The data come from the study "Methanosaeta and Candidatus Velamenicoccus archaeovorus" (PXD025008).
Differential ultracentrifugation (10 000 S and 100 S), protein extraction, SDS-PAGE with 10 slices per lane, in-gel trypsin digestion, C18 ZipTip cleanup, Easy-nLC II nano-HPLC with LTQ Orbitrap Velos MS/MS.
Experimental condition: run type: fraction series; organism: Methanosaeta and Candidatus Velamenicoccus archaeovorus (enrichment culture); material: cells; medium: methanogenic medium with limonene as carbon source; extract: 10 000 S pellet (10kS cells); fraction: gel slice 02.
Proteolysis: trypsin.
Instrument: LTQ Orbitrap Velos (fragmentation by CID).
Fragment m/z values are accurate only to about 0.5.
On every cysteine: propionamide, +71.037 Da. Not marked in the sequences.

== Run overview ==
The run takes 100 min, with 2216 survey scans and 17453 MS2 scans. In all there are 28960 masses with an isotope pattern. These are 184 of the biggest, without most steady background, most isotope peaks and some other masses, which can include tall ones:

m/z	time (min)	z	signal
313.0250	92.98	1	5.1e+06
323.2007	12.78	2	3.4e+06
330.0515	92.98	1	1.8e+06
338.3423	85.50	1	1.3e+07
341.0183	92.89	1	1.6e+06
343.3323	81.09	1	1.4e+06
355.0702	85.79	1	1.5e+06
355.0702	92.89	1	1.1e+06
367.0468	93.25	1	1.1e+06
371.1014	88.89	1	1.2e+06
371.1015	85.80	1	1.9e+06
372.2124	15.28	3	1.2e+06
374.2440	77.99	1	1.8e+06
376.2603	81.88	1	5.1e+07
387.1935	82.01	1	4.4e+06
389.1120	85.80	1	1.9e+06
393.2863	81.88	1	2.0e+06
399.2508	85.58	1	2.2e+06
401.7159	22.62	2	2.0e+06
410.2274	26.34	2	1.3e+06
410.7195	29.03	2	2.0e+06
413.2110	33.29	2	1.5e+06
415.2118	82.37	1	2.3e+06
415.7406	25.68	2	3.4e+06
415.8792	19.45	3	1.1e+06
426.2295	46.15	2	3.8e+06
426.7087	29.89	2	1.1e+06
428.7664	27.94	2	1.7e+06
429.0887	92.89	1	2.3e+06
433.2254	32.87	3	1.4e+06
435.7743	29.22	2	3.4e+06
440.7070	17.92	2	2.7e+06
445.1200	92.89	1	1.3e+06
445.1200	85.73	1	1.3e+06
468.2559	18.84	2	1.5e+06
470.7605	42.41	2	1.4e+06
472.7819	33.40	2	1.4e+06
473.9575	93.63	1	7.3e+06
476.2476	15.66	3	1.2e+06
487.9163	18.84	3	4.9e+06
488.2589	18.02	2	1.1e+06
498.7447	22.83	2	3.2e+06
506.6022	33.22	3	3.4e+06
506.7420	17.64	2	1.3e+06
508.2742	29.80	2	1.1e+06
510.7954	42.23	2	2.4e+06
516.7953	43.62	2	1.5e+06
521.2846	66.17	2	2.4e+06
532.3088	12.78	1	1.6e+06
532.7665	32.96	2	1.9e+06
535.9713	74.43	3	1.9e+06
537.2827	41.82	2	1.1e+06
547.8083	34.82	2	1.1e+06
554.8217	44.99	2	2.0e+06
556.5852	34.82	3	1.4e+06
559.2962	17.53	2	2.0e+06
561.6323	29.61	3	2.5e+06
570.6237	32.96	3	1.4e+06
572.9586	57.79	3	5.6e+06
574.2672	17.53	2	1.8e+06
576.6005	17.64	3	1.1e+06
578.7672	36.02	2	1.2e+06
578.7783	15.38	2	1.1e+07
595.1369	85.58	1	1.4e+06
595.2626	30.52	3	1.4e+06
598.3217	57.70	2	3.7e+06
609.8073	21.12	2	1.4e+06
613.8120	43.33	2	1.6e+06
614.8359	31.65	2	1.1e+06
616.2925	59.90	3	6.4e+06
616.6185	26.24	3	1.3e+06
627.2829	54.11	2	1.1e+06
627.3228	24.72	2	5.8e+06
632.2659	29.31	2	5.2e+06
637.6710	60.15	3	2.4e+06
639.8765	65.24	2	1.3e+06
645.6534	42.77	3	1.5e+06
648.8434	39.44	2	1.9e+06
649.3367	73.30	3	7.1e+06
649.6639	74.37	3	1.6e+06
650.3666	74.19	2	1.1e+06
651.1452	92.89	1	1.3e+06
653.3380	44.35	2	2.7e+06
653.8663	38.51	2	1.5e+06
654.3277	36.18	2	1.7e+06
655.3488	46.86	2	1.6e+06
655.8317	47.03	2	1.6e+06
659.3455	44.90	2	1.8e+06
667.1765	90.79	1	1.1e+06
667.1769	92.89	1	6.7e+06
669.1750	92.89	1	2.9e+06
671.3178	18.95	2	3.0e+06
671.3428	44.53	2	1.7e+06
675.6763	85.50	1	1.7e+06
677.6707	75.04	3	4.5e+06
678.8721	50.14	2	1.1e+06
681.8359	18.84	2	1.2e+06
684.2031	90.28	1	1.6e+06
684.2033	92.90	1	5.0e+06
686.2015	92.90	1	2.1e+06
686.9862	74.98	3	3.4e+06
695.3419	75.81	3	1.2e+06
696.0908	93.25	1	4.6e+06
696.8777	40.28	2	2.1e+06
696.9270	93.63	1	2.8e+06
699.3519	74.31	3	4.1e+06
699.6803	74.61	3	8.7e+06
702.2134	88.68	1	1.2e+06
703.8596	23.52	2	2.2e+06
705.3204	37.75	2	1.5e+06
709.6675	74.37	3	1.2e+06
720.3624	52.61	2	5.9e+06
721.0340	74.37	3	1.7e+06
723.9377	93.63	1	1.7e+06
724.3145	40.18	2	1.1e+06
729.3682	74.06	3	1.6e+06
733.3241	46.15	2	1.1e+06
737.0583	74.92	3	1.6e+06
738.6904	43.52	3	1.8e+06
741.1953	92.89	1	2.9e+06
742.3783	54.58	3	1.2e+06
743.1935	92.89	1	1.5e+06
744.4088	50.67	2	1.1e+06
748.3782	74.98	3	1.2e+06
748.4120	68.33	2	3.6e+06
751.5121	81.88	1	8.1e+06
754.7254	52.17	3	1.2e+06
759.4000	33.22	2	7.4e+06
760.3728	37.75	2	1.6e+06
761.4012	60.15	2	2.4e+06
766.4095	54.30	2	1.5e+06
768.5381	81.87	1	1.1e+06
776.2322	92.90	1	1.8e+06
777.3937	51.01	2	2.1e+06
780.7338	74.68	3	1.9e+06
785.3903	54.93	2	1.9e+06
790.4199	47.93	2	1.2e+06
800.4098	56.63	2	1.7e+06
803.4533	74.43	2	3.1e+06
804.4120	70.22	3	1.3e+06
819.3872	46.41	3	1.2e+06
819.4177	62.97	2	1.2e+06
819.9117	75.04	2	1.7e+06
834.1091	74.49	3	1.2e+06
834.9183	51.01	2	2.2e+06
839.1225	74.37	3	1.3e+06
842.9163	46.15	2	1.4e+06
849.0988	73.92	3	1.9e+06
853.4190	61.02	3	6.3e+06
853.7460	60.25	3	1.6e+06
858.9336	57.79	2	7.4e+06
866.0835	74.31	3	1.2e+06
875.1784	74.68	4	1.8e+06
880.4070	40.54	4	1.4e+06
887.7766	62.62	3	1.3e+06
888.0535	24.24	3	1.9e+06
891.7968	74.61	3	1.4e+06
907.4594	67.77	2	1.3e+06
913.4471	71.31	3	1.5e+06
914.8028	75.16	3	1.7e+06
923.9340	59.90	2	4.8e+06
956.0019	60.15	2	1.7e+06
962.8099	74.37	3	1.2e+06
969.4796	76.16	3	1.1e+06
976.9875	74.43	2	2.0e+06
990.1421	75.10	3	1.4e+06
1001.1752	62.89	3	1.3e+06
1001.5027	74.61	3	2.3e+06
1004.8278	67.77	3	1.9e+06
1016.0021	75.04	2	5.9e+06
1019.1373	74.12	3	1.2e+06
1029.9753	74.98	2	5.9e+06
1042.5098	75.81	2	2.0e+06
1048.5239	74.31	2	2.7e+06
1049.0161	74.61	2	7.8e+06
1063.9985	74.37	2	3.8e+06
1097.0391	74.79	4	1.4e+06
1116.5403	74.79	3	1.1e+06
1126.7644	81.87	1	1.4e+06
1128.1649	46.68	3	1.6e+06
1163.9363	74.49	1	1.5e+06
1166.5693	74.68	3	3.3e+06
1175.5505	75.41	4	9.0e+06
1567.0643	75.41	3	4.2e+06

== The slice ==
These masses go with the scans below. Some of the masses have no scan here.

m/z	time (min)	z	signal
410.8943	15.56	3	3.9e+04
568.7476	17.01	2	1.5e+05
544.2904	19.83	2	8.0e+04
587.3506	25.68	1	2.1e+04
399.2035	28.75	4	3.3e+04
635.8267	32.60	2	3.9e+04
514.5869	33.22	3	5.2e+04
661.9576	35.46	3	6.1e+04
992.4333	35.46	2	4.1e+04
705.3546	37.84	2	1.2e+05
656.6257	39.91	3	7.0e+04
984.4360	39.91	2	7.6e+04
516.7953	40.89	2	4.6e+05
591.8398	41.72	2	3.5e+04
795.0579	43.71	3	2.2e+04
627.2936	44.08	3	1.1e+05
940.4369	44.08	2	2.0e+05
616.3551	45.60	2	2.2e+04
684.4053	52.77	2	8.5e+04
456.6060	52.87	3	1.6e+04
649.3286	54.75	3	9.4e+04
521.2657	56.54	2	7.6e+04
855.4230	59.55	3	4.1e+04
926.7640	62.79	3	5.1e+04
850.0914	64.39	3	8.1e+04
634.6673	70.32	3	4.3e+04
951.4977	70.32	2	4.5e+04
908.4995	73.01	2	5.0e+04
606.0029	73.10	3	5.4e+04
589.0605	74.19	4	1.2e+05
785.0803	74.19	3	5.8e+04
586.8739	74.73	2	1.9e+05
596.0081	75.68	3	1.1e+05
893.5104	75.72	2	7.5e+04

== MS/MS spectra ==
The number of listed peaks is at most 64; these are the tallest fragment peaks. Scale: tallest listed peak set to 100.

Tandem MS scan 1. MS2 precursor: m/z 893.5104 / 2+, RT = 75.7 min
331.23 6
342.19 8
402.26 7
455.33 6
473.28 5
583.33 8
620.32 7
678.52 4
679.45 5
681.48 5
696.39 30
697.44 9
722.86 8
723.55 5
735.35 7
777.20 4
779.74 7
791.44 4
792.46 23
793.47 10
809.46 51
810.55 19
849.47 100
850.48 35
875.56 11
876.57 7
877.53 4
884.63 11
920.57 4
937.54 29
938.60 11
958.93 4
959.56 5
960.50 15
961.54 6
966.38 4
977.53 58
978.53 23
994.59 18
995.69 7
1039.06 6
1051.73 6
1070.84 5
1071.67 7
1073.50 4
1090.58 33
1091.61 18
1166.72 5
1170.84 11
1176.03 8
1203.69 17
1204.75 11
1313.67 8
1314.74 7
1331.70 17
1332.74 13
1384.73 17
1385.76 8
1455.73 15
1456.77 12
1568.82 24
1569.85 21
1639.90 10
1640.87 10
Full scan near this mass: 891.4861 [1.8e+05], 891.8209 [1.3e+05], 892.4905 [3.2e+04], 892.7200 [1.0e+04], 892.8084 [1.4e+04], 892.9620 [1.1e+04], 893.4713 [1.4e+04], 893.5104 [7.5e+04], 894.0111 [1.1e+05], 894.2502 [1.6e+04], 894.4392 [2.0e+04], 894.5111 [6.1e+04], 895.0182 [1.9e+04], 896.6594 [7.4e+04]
Leading candidate: DILIQLLQGGDFAALAK
Confidence in the match: near certain
Annotation:
  849.47 y9
  977.53 y10
  809.46 b7
  850.48 y9 isotope
  1090.58 y11
  696.39 b6
  937.54 b8
  1568.82 b15
  792.46 b7-NH3 or y8
  978.53 y10 isotope
  1569.85 b15 isotope
  810.55 b7 isotope
  994.59 b9
  1091.61 y11 isotope
  1384.73 b13
  1203.69 y12
  1331.70 y13
  1455.73 b14
  960.50 y10-NH3
  1332.74 y13 isotope
  1456.77 b14 isotope
  1204.75 y12 isotope
  884.63 prec-H2O 2+
  938.60 b8 isotope
  1639.90 b16
  1640.87 b16 isotope
  697.44 b6 isotope
  342.19 b3
  722.86 y14 2+
  1385.76 b13 isotope
  583.33 b5
  995.69 b9 isotope
  402.26 y4
  620.32 y6
  735.35 y7
  961.54 y10-NH3 isotope
  1051.73 b10
  331.23 y3
  679.45 b6-NH3
  473.28 y5
  959.56 y10-H2O
  1166.72 b11
  678.52 b6-H2O
  791.44 b7-H2O
  1073.50 y11-NH3
  920.57 b8-NH3

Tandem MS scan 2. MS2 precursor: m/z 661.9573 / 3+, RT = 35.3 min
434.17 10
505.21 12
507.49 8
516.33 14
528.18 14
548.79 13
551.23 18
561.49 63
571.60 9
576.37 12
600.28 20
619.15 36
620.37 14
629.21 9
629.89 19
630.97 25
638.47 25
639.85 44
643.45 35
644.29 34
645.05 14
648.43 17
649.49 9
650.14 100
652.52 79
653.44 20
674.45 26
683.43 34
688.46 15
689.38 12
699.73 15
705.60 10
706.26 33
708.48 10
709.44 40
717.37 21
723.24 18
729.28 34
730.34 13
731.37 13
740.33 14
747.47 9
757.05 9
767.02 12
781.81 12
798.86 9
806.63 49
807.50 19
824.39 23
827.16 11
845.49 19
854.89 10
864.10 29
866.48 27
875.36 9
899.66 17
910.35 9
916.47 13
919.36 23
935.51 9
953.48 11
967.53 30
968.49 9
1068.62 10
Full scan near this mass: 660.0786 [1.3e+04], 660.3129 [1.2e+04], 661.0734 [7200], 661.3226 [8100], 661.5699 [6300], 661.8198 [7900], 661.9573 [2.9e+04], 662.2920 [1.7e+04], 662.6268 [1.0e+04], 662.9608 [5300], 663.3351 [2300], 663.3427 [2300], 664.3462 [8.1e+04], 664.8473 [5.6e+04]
Leading candidate: SM(ox)AQANSPLDEDGTFQEK
Confidence in the match: near certain
Annotation:
  652.52 y5
  639.85 y11 2+
  709.44 y6
  619.15 b6
  683.43 y12 2+
  706.26 b7
  638.47 b12 2+
  824.39 y7
  919.36 b17 2+
  717.37 b14 2+
  653.44 y5 isotope
  551.23 y4
  516.33 b10 2+
  740.33 y13 2+
  916.47 b9
  505.21 b5
  953.48 y8
  434.17 b4
  854.89 b16 2+
  875.36 y16 2+

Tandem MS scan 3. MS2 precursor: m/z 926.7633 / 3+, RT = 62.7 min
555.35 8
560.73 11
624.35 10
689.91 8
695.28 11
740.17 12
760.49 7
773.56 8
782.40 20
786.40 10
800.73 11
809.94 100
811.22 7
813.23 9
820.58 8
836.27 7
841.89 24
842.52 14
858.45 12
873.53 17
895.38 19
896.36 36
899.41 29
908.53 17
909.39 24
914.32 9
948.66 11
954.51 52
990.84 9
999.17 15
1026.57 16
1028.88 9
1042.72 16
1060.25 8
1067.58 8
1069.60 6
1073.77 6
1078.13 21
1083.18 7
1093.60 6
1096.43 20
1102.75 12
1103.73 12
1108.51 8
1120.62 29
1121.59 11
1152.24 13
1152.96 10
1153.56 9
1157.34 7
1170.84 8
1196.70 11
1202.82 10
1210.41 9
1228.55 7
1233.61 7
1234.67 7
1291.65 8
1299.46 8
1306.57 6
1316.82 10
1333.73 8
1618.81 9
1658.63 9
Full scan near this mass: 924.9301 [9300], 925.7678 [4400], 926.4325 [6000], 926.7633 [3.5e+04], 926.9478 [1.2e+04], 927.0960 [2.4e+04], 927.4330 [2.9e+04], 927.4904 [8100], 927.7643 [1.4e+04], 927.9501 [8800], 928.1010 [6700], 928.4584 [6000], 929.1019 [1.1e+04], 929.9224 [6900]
Leading candidate: MSTYMLAEETAATSGNPQLSAWQYK
Confidence in the match: near certain
Annotation:
  899.41 a8
  1120.62 y9
  909.39 b8-H2O
  1078.13 b21 2+
  782.40 y6
  895.38 y7
  1026.57 y19 2+
  1042.72 b20 2+
  999.17 b19 2+
  1121.59 y9 isotope
  695.28 y5
  1316.82 b24 2+
  624.35 y4
  1658.63 b16
  990.84 y18 2+
  1291.65 y11
  689.91 y12 2+
  1299.46 b12
  811.22 y15 2+
  1157.34 b10
  1083.18 y20 2+
  1234.67 y10
  1228.55 b11

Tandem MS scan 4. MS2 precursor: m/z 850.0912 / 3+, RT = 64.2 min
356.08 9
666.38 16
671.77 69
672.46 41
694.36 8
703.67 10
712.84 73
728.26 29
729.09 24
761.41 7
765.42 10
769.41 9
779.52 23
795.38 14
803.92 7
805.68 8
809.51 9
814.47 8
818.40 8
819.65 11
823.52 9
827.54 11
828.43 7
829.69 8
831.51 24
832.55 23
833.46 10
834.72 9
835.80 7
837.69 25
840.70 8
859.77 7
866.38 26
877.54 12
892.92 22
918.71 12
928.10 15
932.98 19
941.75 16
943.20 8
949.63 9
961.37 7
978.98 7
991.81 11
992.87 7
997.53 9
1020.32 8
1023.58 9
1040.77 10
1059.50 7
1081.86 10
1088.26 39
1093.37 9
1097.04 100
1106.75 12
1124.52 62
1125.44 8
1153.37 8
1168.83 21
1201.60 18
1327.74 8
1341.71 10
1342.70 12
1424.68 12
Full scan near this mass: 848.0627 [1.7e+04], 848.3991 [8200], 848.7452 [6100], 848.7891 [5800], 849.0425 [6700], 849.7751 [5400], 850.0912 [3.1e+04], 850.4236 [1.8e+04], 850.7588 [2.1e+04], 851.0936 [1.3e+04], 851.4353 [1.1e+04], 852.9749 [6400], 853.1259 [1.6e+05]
Leading candidate: GGQIPQLTDTLPDTNMTVYDQIK
Confidence in the match: near certain
Annotation:
  1097.04 y19 2+
  712.84 y12 2+
  1124.52 b11
  1088.26 y19-H2O 2+
  866.38 y7
  892.92 b17 2+
  932.98 b18-H2O 2+
  1201.60 b22 2+
  666.38 y5 or a7
  928.10 y16 2+
  795.38 b8
  877.54 y15 2+
  1424.68 y12
  765.42 y6
  769.41 y13 2+
  997.53 y8
  356.08 b4
  1023.58 b19 2+
  694.36 b7
  1125.44 b11 isotope
  1153.37 y20 2+

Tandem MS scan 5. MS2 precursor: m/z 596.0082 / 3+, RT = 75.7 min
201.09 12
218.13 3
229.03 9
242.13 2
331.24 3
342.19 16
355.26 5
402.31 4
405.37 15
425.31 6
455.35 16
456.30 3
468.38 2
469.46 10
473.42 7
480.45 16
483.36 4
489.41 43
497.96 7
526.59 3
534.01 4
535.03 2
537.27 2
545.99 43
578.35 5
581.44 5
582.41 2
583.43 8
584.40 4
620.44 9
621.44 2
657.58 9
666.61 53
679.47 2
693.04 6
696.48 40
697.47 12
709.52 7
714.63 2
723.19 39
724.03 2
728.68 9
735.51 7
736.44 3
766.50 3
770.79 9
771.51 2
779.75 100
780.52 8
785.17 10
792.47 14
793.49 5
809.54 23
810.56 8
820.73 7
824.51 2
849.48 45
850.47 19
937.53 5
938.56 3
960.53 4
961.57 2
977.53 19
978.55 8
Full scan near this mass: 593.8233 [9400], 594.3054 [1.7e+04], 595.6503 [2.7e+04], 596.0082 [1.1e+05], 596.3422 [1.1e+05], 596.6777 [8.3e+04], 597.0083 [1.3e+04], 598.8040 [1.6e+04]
The same neutral mass as scan 1, at another charge and at about the same time. Recurring here: that scan's y3, y4, y5, y6, y7, y9, y10 and y14 2+.
Leading candidate: DILIQLLQGGDFAALAK
Confidence in the match: near certain
Annotation:
  779.75 y15 2+
  666.61 y13 2+
  849.48 y9
  489.41 y10 2+
  545.99 y11 2+
  696.48 b6
  723.19 y14 2+
  809.54 b7
  977.53 y10
  850.47 y9 isotope
  342.19 b3
  455.35 b4
  480.45 y10-H2O 2+
  405.37 b7 2+
  792.47 y8
  201.09 a2 or y2-NH3
  697.47 b6 isotope
  469.46 b8 2+
  785.17 b15 2+
  229.03 b2
  620.44 y6
  728.68 b14 2+
  657.58 b12 2+ or y13-H2O 2+
  978.55 y10 isotope
  583.43 b5
  810.56 b7 isotope
  473.42 y5
  735.51 y7
  497.96 b9 2+
  425.31 y9 2+
  693.04 b13 2+
  937.53 b8
  793.49 y8 isotope
  402.31 y4
  960.53 y10-NH3
  938.56 b8 isotope
  218.13 y2
  736.44 y7 isotope
  331.24 y3
  621.44 y6 isotope
  679.47 b6-NH3
  961.57 y10-NH3 isotope

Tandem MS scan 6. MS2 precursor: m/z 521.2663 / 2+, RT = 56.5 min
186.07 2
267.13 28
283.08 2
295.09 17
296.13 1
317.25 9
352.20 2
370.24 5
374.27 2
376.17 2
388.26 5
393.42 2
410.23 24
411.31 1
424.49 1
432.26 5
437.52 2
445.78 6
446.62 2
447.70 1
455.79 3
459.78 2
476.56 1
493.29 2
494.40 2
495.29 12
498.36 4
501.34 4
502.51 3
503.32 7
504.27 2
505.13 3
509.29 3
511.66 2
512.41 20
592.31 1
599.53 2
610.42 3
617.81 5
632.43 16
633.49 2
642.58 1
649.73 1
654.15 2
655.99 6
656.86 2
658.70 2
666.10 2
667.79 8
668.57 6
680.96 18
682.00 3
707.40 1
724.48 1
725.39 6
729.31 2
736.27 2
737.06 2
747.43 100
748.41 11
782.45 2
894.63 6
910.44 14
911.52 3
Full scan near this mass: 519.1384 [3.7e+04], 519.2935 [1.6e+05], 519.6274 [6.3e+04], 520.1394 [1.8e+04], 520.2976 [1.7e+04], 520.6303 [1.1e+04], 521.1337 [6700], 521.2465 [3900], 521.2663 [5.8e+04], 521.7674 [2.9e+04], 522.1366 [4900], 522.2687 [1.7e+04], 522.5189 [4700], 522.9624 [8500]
Leading candidate: FFDISDGKI
Confidence in the match: near certain
Annotation:
  747.43 y7
  267.13 a2
  410.23 b3
  512.41 prec-H2O 2+
  295.09 b2
  632.43 y6
  910.44 b8
  495.29 a4
  748.41 y7 isotope
  317.25 y3
  894.63 y8
  725.39 b6
  432.26 y4
  501.34 y5-H2O
  610.42 b5
  911.52 b8 isotope
  633.49 y6 isotope
  411.31 b3 isotope

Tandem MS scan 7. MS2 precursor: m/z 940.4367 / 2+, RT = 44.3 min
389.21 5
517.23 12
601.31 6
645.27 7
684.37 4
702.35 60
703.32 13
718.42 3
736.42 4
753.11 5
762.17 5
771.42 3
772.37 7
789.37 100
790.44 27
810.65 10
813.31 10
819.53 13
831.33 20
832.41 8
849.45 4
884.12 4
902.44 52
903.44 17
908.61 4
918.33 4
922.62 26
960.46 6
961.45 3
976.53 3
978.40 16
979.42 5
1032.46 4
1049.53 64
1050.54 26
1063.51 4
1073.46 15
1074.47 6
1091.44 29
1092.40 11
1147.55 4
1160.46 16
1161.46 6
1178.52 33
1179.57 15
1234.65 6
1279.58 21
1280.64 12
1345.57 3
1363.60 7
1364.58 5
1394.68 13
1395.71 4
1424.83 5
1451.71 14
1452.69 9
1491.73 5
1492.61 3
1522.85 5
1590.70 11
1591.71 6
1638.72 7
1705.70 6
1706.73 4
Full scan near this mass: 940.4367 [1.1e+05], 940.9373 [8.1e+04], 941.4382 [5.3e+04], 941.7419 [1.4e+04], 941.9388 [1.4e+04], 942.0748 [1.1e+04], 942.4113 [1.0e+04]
Leading candidate: IEDAGDTEFLSGQQVDR
Confidence in the match: near certain
Annotation:
  789.37 y7
  1049.53 y9
  702.35 y6
  902.44 y8
  1178.52 y10 or b11
  1091.44 b10
  790.44 y7 isotope
  1050.54 y9 isotope
  1279.58 y11
  831.33 b8
  903.44 y8 isotope
  1160.46 b11-H2O
  978.40 b9
  1073.46 b10-H2O
  1451.71 y13
  819.53 y15 2+
  1394.68 y12
  703.32 y6 isotope
  1280.64 y11 isotope
  517.23 y4
  1092.40 b10 isotope
  1590.70 b15
  813.31 b8-H2O
  810.65 y15-H2O 2+
  1452.69 y13 isotope
  832.41 b8 isotope
  1363.60 b13
  645.27 y5
  772.37 y7-NH3
  960.46 b9-H2O
  1591.71 b15 isotope
  601.31 b6
  1705.70 b16
  1491.73 b14
  1522.85 y14
  389.21 y3
  979.42 b9 isotope
  1364.58 b13 isotope
  1706.73 b16 isotope
  1063.51 a10
  1032.46 y9-NH3
  884.12 y16 2+
  1395.71 y12 isotope
  1345.57 b13-H2O
  771.42 y7-H2O
  961.45 b9-H2O isotope
  1492.61 b14 isotope

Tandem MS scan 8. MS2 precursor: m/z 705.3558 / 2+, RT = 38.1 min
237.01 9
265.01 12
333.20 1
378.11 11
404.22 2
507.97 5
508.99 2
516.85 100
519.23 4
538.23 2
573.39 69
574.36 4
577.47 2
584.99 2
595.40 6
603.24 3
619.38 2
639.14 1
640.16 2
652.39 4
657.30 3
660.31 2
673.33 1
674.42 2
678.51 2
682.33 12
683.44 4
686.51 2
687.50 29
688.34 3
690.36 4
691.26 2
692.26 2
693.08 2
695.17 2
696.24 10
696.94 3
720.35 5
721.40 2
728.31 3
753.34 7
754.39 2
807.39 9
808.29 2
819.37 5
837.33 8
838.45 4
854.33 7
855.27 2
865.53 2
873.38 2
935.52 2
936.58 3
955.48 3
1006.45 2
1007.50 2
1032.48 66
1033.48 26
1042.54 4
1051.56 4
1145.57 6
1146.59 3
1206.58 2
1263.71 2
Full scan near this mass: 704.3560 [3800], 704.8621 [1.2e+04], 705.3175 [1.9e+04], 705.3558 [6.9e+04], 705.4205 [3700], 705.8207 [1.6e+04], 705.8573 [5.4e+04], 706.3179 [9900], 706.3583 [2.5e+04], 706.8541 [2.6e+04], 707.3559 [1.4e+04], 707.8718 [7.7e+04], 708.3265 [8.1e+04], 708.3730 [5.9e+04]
Leading candidate: TYLPQSFPSGQGK
Confidence in the match: near certain
Annotation:
  516.85 y10 2+
  573.39 y6 or y11 2+
  1032.48 y10
  1033.48 y10 isotope
  265.01 b2
  378.11 b3
  696.24 prec-H2O 2+
  807.39 y8
  237.01 a2
  837.33 b7
  1145.57 y11
  819.37 b7-H2O
  720.35 y7
  838.45 b7 isotope
  690.36 b6
  1146.59 y11 isotope
  603.24 b5
  808.29 y8 isotope
  404.22 y8 2+
  935.52 y9
  1206.58 b11
  721.40 y7 isotope
  691.26 b6 isotope
  673.33 b6-NH3

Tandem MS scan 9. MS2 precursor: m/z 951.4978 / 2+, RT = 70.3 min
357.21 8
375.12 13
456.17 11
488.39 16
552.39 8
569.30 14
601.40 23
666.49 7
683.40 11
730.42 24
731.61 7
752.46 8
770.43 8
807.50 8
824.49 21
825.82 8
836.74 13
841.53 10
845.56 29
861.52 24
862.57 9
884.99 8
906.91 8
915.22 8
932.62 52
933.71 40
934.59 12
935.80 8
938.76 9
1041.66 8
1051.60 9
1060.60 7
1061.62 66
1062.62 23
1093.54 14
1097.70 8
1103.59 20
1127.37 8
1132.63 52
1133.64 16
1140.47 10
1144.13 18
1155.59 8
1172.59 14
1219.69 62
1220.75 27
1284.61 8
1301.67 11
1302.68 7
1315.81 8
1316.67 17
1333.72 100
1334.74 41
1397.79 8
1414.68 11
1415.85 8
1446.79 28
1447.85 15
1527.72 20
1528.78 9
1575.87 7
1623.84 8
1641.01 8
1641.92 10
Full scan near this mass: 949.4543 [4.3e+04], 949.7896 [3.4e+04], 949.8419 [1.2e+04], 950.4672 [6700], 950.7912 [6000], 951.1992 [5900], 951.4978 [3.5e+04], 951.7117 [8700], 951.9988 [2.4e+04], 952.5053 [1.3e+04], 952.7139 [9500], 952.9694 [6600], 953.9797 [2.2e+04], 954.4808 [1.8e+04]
Leading candidate: VLNELNSAEAMELLIDK
Confidence in the match: near certain
Annotation:
  1333.72 y12
  1061.62 y9
  1219.69 y11
  1132.63 y10
  932.62 y8
  1334.74 y12 isotope
  845.56 y15 2+
  1446.79 y13
  1220.75 y11 isotope
  730.42 y6
  861.52 y7
  1062.62 y9 isotope
  601.40 y5
  824.49 b8-NH3
  1527.72 b14
  1316.67 y12-NH3
  488.39 y4
  1133.64 y10 isotope
  1447.85 y13 isotope
  569.30 b5
  1172.59 b11
  375.12 y3
  1414.68 b13
  1301.67 b12
  456.17 b4
  683.40 b6
  841.53 b8
  1641.92 b15 isotope
  862.57 y7 isotope
  1528.78 b14 isotope
  1397.79 b13-NH3
  552.39 b5-NH3
  1641.01 b15
  357.21 y3-H2O
  1415.85 b13 isotope
  1041.66 b10
  1623.84 b15-NH3
  1284.61 b12-NH3
  752.46 b7-H2O
  1155.59 b11-NH3
  770.43 b7
  1315.81 y12-H2O
  666.49 b6-NH3
  1302.68 b12 isotope
  731.61 y6 isotope
  1575.87 y14

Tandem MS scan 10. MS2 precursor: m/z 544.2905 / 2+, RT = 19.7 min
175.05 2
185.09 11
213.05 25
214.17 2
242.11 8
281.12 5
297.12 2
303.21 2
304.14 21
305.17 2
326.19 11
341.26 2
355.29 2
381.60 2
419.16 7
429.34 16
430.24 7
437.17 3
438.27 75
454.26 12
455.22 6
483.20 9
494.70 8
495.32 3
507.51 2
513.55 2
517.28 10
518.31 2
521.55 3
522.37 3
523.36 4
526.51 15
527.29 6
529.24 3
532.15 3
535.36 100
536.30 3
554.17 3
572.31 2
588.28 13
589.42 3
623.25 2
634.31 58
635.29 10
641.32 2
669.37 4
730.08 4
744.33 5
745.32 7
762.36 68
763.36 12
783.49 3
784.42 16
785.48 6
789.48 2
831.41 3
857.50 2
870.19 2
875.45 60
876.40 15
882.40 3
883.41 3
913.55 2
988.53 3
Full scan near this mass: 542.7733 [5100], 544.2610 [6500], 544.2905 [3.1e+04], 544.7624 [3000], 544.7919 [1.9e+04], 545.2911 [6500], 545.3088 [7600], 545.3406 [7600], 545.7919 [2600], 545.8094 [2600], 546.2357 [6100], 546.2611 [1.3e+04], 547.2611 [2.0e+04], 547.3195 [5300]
Leading candidate: VLIQSQDER
Confidence in the match: near certain
Annotation:
  535.36 prec-H2O 2+
  438.27 y7 2+
  762.36 y6
  875.45 y7
  634.31 y5
  213.05 b2
  304.14 y2
  784.42 b7
  429.34 y7-H2O 2+
  876.40 y7 isotope
  763.36 y6 isotope
  454.26 b4
  326.19 b3
  185.09 a2
  635.29 y5 isotope
  494.70 y8 2+
  419.16 y3
  745.32 y6-NH3
  785.48 b7 isotope
  744.33 y6-H2O
  669.37 b6
  523.36 b5-H2O
  529.24 y4-H2O
  437.17 b4-NH3
  988.53 y8
  913.55 b8
  175.05 y1

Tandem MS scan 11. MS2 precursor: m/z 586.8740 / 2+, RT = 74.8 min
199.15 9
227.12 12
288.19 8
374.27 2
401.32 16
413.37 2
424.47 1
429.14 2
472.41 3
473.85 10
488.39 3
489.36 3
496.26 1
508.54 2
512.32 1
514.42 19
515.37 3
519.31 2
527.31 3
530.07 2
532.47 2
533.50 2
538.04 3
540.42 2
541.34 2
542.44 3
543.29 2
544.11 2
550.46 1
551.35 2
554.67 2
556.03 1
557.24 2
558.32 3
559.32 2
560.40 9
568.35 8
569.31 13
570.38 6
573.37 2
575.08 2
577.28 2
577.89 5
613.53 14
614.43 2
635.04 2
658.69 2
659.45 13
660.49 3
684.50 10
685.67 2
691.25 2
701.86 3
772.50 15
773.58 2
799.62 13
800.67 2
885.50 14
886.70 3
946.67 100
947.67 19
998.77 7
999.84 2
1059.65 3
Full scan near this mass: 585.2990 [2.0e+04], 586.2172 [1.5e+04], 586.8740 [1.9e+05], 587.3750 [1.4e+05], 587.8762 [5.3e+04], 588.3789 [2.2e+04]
Leading candidate: IIFDAVLLLR
Confidence in the match: near certain
Annotation:
  946.67 y8
  514.42 y4
  947.67 y8 isotope
  401.32 y3
  772.50 b7
  613.53 y5
  885.50 b8
  659.45 b6
  799.62 y7
  227.12 b2
  473.85 y8 2+
  684.50 y6
  560.40 b5
  199.15 a2
  288.19 y2
  998.77 b9
  577.89 prec-H2O 2+
  489.36 b4
  515.37 y4 isotope
  1059.65 y9
  542.44 b5-H2O
  660.49 b6 isotope
  374.27 b3
  614.43 y5 isotope
  773.58 b7 isotope
  800.67 y7 isotope
  685.67 y6 isotope
  999.84 b9 isotope

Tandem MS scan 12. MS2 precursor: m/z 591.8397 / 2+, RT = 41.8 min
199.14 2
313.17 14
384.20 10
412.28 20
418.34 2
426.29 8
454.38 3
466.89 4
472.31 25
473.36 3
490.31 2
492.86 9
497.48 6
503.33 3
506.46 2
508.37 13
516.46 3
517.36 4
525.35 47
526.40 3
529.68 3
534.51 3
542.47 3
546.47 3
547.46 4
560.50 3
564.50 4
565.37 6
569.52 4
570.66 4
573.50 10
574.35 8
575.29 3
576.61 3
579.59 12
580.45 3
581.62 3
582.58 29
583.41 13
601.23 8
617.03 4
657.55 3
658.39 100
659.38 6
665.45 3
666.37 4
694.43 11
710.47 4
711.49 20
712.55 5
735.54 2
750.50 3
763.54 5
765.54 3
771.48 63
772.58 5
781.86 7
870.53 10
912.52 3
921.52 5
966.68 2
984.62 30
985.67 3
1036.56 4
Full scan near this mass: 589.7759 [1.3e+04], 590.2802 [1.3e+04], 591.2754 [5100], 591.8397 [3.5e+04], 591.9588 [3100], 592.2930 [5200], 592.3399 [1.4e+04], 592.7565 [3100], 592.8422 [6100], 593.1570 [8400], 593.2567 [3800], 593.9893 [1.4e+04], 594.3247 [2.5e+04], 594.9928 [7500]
Leading candidate: VVNVLGEPIDK
Confidence in the match: near certain
Annotation:
  658.39 y6
  771.48 y7
  525.35 b5
  984.62 y9
  472.31 y4
  412.28 b4
  711.49 b7
  313.17 b3
  508.37 b5-NH3
  694.43 b7-NH3
  870.53 y8
  384.20 a4
  492.86 y9 2+
  659.38 y6 isotope
  565.37 b6-NH3
  772.58 y7 isotope
  712.55 b7 isotope
  921.52 b9
  1036.56 b10
  985.67 y9 isotope
  454.38 y4-H2O
  473.36 y4 isotope
  526.40 b5 isotope
  199.14 b2

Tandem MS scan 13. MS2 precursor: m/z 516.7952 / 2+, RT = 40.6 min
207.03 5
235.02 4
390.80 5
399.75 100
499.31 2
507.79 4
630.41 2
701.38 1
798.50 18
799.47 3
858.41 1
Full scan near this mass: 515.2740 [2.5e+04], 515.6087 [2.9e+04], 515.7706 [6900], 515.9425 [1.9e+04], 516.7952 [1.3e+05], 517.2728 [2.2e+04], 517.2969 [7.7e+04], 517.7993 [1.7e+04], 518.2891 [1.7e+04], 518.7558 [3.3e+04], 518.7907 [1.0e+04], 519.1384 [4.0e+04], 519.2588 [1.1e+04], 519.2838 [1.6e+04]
Leading candidate: SFPATQILR
Confidence in the match: near certain
Annotation:
  399.75 y7 2+
  798.50 y7
  390.80 y7-H2O 2+
  207.03 a2
  507.79 prec-H2O 2+
  235.02 b2
  799.47 y7 isotope
  630.41 y5
  701.38 y6
  858.41 b8

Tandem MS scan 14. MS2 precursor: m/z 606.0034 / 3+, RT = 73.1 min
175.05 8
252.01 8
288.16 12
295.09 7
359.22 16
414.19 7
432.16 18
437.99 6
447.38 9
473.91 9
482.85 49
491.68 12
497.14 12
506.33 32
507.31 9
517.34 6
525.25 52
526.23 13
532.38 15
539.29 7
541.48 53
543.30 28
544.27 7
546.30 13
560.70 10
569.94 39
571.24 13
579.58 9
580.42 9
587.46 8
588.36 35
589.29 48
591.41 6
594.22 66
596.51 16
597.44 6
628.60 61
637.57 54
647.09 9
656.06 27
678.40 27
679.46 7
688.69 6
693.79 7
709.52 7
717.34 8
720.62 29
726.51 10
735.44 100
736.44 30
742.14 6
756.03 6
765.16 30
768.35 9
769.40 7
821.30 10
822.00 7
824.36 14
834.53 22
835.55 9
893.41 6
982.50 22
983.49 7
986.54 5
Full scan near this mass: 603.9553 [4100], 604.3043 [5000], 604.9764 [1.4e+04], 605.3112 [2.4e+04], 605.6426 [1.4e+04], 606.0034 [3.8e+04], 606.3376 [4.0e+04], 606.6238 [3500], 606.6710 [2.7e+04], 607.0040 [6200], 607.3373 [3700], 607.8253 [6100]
Leading candidate: ESVNIPAISAVGATFALR
Confidence in the match: near certain
Annotation:
  735.44 y7
  637.57 y13 2+
  541.48 b11 2+
  525.25 b5-H2O
  482.85 b10-H2O 2+
  589.29 y12 2+
  569.94 b12 2+
  506.33 y4
  736.44 y7 isotope
  765.16 b16 2+
  720.62 b15-H2O 2+
  543.30 b5
  656.06 b14 2+
  678.40 y6
  982.50 b10
  834.53 y8
  359.22 y3
  596.51 b13-H2O 2+
  532.38 b11-H2O 2+
  824.36 b8
  491.68 b10 2+
  288.16 y2 or a3
  497.14 y10 2+
  507.31 y4 isotope
  647.09 b14-H2O 2+
  835.55 y8 isotope
  447.38 b9-H2O 2+
  717.34 y7-H2O
  175.05 y1
  693.79 y14 2+
  679.46 y6 isotope
  544.27 b5 isotope
  983.49 b10 isotope
  756.03 b16-H2O 2+
  893.41 b9-H2O

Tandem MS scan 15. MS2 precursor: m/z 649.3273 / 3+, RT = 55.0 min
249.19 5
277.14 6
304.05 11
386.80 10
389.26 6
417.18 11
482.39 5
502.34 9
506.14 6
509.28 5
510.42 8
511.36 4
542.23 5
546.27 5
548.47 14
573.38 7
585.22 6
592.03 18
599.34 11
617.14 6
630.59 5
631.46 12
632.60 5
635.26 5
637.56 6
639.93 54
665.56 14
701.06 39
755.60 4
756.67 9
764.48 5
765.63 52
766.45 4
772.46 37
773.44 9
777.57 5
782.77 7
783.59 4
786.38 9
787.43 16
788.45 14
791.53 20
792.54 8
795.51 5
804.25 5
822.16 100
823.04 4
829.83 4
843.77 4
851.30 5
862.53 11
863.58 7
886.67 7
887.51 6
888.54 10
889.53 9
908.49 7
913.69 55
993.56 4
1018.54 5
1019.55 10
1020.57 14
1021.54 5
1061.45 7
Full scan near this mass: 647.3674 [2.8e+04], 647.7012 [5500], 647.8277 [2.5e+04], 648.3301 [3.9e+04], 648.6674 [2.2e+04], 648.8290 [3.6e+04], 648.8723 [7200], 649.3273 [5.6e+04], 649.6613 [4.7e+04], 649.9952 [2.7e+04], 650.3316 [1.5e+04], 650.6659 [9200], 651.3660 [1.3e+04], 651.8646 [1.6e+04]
Leading candidate: CELEAFSPLIPQDEKR
Confidence in the match: near certain
Annotation:
  822.16 y14 2+
  765.63 y13 2+
  701.06 y12 2+
  772.46 y6
  592.03 y10 2+
  665.56 y11 2+
  548.47 y9 2+ or y14 3+
  417.18 b3
  599.34 b5-H2O
  304.05 b2
  386.80 y6 2+
  773.44 y6 isotope
  1061.45 b9
  617.14 b5
  546.27 b4
  764.48 b6
  851.30 b7

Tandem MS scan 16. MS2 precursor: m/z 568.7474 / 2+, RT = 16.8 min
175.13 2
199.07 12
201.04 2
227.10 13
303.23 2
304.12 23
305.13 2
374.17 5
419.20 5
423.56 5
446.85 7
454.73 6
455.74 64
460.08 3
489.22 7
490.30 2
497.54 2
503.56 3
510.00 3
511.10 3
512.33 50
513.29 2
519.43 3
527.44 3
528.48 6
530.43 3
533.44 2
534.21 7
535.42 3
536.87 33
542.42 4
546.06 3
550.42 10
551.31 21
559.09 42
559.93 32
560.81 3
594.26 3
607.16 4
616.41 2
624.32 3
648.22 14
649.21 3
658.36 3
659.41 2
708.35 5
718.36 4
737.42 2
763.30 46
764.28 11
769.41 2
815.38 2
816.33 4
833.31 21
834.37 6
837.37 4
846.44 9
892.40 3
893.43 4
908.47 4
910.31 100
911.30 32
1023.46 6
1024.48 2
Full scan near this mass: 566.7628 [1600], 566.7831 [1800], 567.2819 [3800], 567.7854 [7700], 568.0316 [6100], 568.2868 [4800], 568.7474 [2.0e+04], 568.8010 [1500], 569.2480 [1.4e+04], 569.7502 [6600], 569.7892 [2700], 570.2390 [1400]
Leading candidate: ILM(ox)DNDDER
Confidence in the match: near certain
Annotation:
  910.31 y7
  455.74 y7 2+
  512.33 y8 2+
  763.30 y6
  911.30 y7 isotope
  304.12 y2
  833.31 b7
  648.22 y5
  227.10 b2
  199.07 a2
  764.28 y6 isotope
  489.22 b4
  534.21 y4
  834.37 b7 isotope
  1023.46 y8
  419.20 y3
  374.17 b3
  718.36 b6
  816.33 b7-NH3
  649.21 y5 isotope
  175.13 y1
  815.38 b7-H2O
  1024.48 y8 isotope
  490.30 b4 isotope

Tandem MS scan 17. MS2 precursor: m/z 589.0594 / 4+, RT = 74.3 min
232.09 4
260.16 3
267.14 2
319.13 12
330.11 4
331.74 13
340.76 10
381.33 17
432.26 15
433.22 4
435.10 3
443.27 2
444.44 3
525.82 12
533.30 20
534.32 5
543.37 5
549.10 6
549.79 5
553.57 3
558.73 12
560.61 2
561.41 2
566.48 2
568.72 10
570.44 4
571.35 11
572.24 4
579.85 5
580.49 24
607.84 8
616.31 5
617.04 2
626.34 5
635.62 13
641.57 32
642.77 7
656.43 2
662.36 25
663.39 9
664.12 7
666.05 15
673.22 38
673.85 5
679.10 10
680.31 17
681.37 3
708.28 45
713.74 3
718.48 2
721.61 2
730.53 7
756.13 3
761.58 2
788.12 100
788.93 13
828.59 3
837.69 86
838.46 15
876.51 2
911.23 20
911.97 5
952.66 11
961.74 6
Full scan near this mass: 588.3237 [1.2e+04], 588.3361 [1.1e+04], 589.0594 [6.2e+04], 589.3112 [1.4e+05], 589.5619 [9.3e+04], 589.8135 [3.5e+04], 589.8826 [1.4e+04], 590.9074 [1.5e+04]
Leading candidate: RELEKPFLM(ox)AVEDVFTISGR
Confidence in the match: near certain
Annotation:
  788.12 b13 2+
  837.69 b14 2+
  708.28 b18 3+
  641.57 b16 3+
  662.36 y6-H2O or y12-NH3 2+
  533.30 y5
  911.23 b15 2+
  381.33 b3-H2O or y7-H2O 2+
  680.31 y6
  432.26 y4
  666.05 b11 2+
  525.82 b13 3+
  319.13 y3
  558.73 b14 3+
  952.66 b16-H2O 2+
  340.76 y6 2+
  679.10 b17 3+
  730.53 b12 2+
  616.31 b10 2+
  534.32 y5 isotope
  232.09 y2
  433.22 y4 isotope
  681.37 y6 isotope
  876.51 y8-H2O
  656.43 b5

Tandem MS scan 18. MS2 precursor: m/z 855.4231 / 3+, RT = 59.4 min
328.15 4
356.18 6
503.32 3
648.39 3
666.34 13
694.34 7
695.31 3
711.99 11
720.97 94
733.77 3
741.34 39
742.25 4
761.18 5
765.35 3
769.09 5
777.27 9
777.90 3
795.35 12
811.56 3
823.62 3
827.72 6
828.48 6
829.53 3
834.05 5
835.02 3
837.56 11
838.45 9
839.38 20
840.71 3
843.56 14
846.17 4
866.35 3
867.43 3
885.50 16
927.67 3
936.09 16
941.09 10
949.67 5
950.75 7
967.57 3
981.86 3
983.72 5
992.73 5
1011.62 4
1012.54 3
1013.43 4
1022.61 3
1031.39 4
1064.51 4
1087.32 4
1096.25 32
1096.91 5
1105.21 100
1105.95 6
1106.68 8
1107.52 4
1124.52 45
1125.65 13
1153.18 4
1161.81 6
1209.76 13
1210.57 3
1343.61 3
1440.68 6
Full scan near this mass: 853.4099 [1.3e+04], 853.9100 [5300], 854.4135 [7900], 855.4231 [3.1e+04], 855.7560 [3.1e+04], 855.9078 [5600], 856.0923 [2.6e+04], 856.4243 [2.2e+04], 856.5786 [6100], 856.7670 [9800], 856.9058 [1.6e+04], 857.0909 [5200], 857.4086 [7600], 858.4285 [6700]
Compared with scan 4, the neutral mass is about 16.00 Da heavier. Shared peaks include scan 4's b4, b7, b8, b11, y6 and y7. Moved by the same mass, divided by the ion's charge: that scan's b22 2+ to 1209.76, y8 to 1013.43, y12 to 1440.68, y12 2+ to 720.97, y13 2+ to 777.27.
Leading candidate: GGQIPQLTDTLPDTNM(ox)TVYDQIK
Confidence in the match: near certain
Annotation:
  1105.21 y19 2+
  720.97 y12 2+
  1124.52 b11
  1096.25 y19-H2O 2+
  885.50 y15 2+
  936.09 y16 2+
  1209.76 b22 2+
  666.34 y5
  1125.65 b11 isotope
  795.35 b8
  711.99 y12-H2O 2+
  941.09 b18-H2O 2+
  777.27 y13 2+
  694.34 b7
  356.18 b4
  1440.68 y12
  1013.43 y8
  1011.62 b10
  328.15 a4
  765.35 y6
  648.39 y5-H2O
  866.35 y7
  1343.61 y11
  695.31 b7 isotope
  503.32 y4

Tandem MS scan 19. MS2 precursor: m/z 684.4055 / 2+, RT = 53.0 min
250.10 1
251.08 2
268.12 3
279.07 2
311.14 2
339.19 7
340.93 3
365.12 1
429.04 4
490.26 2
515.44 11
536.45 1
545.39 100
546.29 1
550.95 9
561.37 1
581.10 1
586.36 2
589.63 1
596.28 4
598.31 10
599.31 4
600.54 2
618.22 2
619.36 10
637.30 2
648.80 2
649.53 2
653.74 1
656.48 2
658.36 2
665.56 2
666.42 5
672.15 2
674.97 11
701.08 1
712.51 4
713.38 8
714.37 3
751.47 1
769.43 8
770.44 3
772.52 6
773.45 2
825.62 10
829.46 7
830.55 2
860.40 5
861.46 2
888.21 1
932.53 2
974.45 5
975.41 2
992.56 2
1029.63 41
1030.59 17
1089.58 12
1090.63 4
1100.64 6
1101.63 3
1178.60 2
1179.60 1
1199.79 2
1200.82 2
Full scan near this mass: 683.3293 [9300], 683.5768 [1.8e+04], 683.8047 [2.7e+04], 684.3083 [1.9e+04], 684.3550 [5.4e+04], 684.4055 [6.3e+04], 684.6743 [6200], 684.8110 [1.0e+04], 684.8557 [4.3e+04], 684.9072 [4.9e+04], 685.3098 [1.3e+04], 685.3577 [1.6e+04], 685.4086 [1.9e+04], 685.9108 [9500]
Leading candidate: APVAPYGPILTIR
Confidence in the match: near certain
Annotation:
  1029.63 y9
  1030.59 y9 isotope
  515.44 y9 2+
  598.31 y5-NH3
  550.95 y10 2+
  769.43 y7
  339.19 b4
  1100.64 y10
  599.31 b6
  712.51 y6
  268.12 b3
  1101.63 y10 isotope
  770.44 y7 isotope
  311.14 a4
  932.53 y8
  648.80 y12 2+
  656.48 b7
  1199.79 y11
  1200.82 y11 isotope

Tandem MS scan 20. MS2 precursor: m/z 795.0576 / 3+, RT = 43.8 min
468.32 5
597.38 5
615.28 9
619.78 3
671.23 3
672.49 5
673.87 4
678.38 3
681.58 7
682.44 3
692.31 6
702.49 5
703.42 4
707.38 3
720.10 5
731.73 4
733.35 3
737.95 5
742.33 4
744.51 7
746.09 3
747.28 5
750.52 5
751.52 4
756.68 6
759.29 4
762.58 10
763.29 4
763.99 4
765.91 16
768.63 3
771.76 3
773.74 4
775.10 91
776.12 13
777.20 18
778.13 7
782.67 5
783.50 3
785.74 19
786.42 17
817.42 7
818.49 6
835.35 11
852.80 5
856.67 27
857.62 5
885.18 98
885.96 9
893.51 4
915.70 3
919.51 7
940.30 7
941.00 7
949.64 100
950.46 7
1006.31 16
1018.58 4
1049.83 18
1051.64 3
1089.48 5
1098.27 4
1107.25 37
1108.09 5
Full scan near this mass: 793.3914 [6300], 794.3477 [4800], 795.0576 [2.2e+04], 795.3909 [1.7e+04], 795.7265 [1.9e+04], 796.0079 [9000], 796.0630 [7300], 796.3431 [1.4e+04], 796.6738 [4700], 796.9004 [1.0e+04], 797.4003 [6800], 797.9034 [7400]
Leading candidate: AVDSLEGYPGGVGVM(ox)GGEPTIHPK
Confidence in the match: very likely
Annotation:
  949.64 y19 2+
  885.18 y18 2+
  775.10 y16 2+
  1107.25 y22 2+
  856.67 y17 2+
  1049.83 y21 2+
  1006.31 y20 2+
  835.35 b8
  615.28 b6
  692.31 y6

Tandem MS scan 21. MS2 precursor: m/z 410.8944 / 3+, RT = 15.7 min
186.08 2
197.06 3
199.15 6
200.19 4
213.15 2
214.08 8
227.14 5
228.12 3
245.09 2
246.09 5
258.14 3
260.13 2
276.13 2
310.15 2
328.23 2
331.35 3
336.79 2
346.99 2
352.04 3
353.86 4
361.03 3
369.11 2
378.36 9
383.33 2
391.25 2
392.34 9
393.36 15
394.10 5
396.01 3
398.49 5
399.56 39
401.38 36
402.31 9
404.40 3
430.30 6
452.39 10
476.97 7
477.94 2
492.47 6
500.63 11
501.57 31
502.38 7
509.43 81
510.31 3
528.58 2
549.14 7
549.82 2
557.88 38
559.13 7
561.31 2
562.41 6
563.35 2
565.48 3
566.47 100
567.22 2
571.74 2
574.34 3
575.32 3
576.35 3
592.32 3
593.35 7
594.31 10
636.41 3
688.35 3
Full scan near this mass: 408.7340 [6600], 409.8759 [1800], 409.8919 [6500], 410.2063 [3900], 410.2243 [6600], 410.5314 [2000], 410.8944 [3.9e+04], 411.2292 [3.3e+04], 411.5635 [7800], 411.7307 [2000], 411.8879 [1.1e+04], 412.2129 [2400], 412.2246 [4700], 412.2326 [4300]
Leading candidate: VNNSKEEGLLK
Confidence in the match: near certain
Annotation:
  566.47 y10 2+
  509.43 y9 2+
  401.38 b7 2+
  500.63 y9-H2O 2+ or y9-NH3 2+
  452.39 y8 2+
  392.34 b7-H2O 2+
  214.08 b2
  430.30 y4
  688.35 y6
  260.13 y2

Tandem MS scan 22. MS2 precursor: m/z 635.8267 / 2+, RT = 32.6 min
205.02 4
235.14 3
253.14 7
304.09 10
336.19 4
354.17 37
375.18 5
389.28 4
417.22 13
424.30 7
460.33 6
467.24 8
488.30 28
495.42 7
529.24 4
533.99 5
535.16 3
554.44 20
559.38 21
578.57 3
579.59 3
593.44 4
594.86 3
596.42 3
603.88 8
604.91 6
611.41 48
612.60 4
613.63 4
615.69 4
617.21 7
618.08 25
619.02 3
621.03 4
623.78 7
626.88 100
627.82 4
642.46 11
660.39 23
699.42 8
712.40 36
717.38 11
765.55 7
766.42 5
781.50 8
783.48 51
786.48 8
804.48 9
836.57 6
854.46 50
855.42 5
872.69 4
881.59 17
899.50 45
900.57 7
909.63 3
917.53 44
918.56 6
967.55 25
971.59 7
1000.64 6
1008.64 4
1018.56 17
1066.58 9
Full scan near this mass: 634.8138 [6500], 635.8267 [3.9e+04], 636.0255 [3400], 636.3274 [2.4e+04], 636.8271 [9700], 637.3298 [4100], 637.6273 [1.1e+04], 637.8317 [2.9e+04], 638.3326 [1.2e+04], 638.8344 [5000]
Leading candidate: GM(ox)VLAATGSITPH
Confidence in the match: near certain
Annotation:
  626.88 prec-H2O 2+
  783.48 y8
  854.46 y9
  611.41 y6
  899.50 b10-H2O
  917.53 b10
  354.17 y3
  712.40 y7
  488.30 b5
  967.55 y10
  660.39 b7
  559.38 b6
  554.44 y5
  1018.56 b11
  417.22 b4
  642.46 b7-H2O
  717.38 b8
  304.09 b3
  1066.58 y11
  804.48 b9
  699.42 b8-H2O
  467.24 y4
  786.48 b9-H2O
  253.14 y2
  900.57 b10-H2O isotope
  1000.64 b11-H2O
  918.56 b10 isotope
  460.33 a5
  855.42 y9 isotope
  389.28 a4
  336.19 y3-H2O
  205.02 b2
  612.60 y6 isotope
  593.44 y6-H2O
  235.14 y2-H2O

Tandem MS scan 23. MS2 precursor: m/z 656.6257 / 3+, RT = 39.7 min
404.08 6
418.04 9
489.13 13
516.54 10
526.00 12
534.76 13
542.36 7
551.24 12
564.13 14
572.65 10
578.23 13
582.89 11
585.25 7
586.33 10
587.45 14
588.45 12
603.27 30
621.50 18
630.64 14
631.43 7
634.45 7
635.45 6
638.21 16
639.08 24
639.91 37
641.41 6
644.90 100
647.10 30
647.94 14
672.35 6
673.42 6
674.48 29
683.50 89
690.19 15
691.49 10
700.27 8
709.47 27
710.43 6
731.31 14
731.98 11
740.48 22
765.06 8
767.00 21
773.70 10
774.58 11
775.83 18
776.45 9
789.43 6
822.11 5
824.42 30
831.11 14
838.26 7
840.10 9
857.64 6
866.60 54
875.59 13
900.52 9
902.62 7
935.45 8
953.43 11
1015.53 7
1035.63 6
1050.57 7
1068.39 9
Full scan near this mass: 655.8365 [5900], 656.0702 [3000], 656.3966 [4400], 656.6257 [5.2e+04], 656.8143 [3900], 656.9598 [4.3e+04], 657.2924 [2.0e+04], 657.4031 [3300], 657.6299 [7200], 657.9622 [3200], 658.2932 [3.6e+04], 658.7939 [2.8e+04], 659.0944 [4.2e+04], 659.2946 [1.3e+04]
Relative to scan 2, the neutral mass is about 15.99 Da lighter. The peaks in common include scan 2's y4, y7, y8, y11 2+, y12 2+, y13 2+ and y16 2+. Moved by the same mass: that scan's b4 to 418.04, b5 to 489.13, b6 to 603.27, b7 to 690.19, b9 to 900.52.
Leading candidate: SMAQANSPLDEDGTFQEK
Confidence in the match: near certain
Annotation:
  683.50 y12 2+
  866.60 y16-H2O 2+
  639.91 y11 2+
  603.27 b6
  824.42 y7
  709.47 y6 or b14 2+
  740.48 y13 2+
  621.50 b12-H2O 2+
  775.83 y14 2+
  690.19 b7
  534.76 y9 2+
  489.13 b5
  875.59 y16 2+
  551.24 y4
  953.43 y8
  586.33 b6-NH3
  840.10 y15 2+
  418.04 b4
  900.52 b9
  1068.39 y9
  935.45 y8-H2O
  700.27 b14-H2O 2+
  1015.53 b10
  902.62 b17-H2O 2+
  585.25 b6-H2O
  634.45 y5-H2O
  404.08 y3
  673.42 b7-NH3
  672.35 b7-H2O

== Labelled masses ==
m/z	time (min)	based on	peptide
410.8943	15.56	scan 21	VNNSKEEGLLK
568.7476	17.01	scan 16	ILM(ox)DNDDER
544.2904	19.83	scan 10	VLIQSQDER
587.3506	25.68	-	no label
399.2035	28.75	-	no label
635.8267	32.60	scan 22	GM(ox)VLAATGSITPH
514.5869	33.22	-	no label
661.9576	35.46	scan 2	SM(ox)AQANSPLDEDGTFQEK
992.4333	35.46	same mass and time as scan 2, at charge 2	SM(ox)AQANSPLDEDGTFQEK
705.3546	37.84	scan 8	TYLPQSFPSGQGK
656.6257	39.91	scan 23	SMAQANSPLDEDGTFQEK
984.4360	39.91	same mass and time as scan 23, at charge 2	SMAQANSPLDEDGTFQEK
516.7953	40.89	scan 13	SFPATQILR
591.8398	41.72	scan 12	VVNVLGEPIDK
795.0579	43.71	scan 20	AVDSLEGYPGGVGVM(ox)GGEPTIHPK
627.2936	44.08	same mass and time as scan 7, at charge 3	IEDAGDTEFLSGQQVDR
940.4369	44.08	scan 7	IEDAGDTEFLSGQQVDR
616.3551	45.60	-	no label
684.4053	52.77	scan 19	APVAPYGPILTIR
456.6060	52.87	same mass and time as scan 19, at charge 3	APVAPYGPILTIR
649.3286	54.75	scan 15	CELEAFSPLIPQDEKR
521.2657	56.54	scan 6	FFDISDGKI
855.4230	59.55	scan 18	GGQIPQLTDTLPDTNM(ox)TVYDQIK
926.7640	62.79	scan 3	MSTYMLAEETAATSGNPQLSAWQYK
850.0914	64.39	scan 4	GGQIPQLTDTLPDTNMTVYDQIK
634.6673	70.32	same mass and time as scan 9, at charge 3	VLNELNSAEAMELLIDK
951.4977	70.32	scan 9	VLNELNSAEAMELLIDK
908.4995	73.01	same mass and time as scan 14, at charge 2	ESVNIPAISAVGATFALR
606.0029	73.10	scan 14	ESVNIPAISAVGATFALR
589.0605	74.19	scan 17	RELEKPFLM(ox)AVEDVFTISGR
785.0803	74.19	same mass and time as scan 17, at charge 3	RELEKPFLM(ox)AVEDVFTISGR
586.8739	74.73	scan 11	IIFDAVLLLR
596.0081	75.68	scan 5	DILIQLLQGGDFAALAK
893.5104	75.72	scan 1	DILIQLLQGGDFAALAK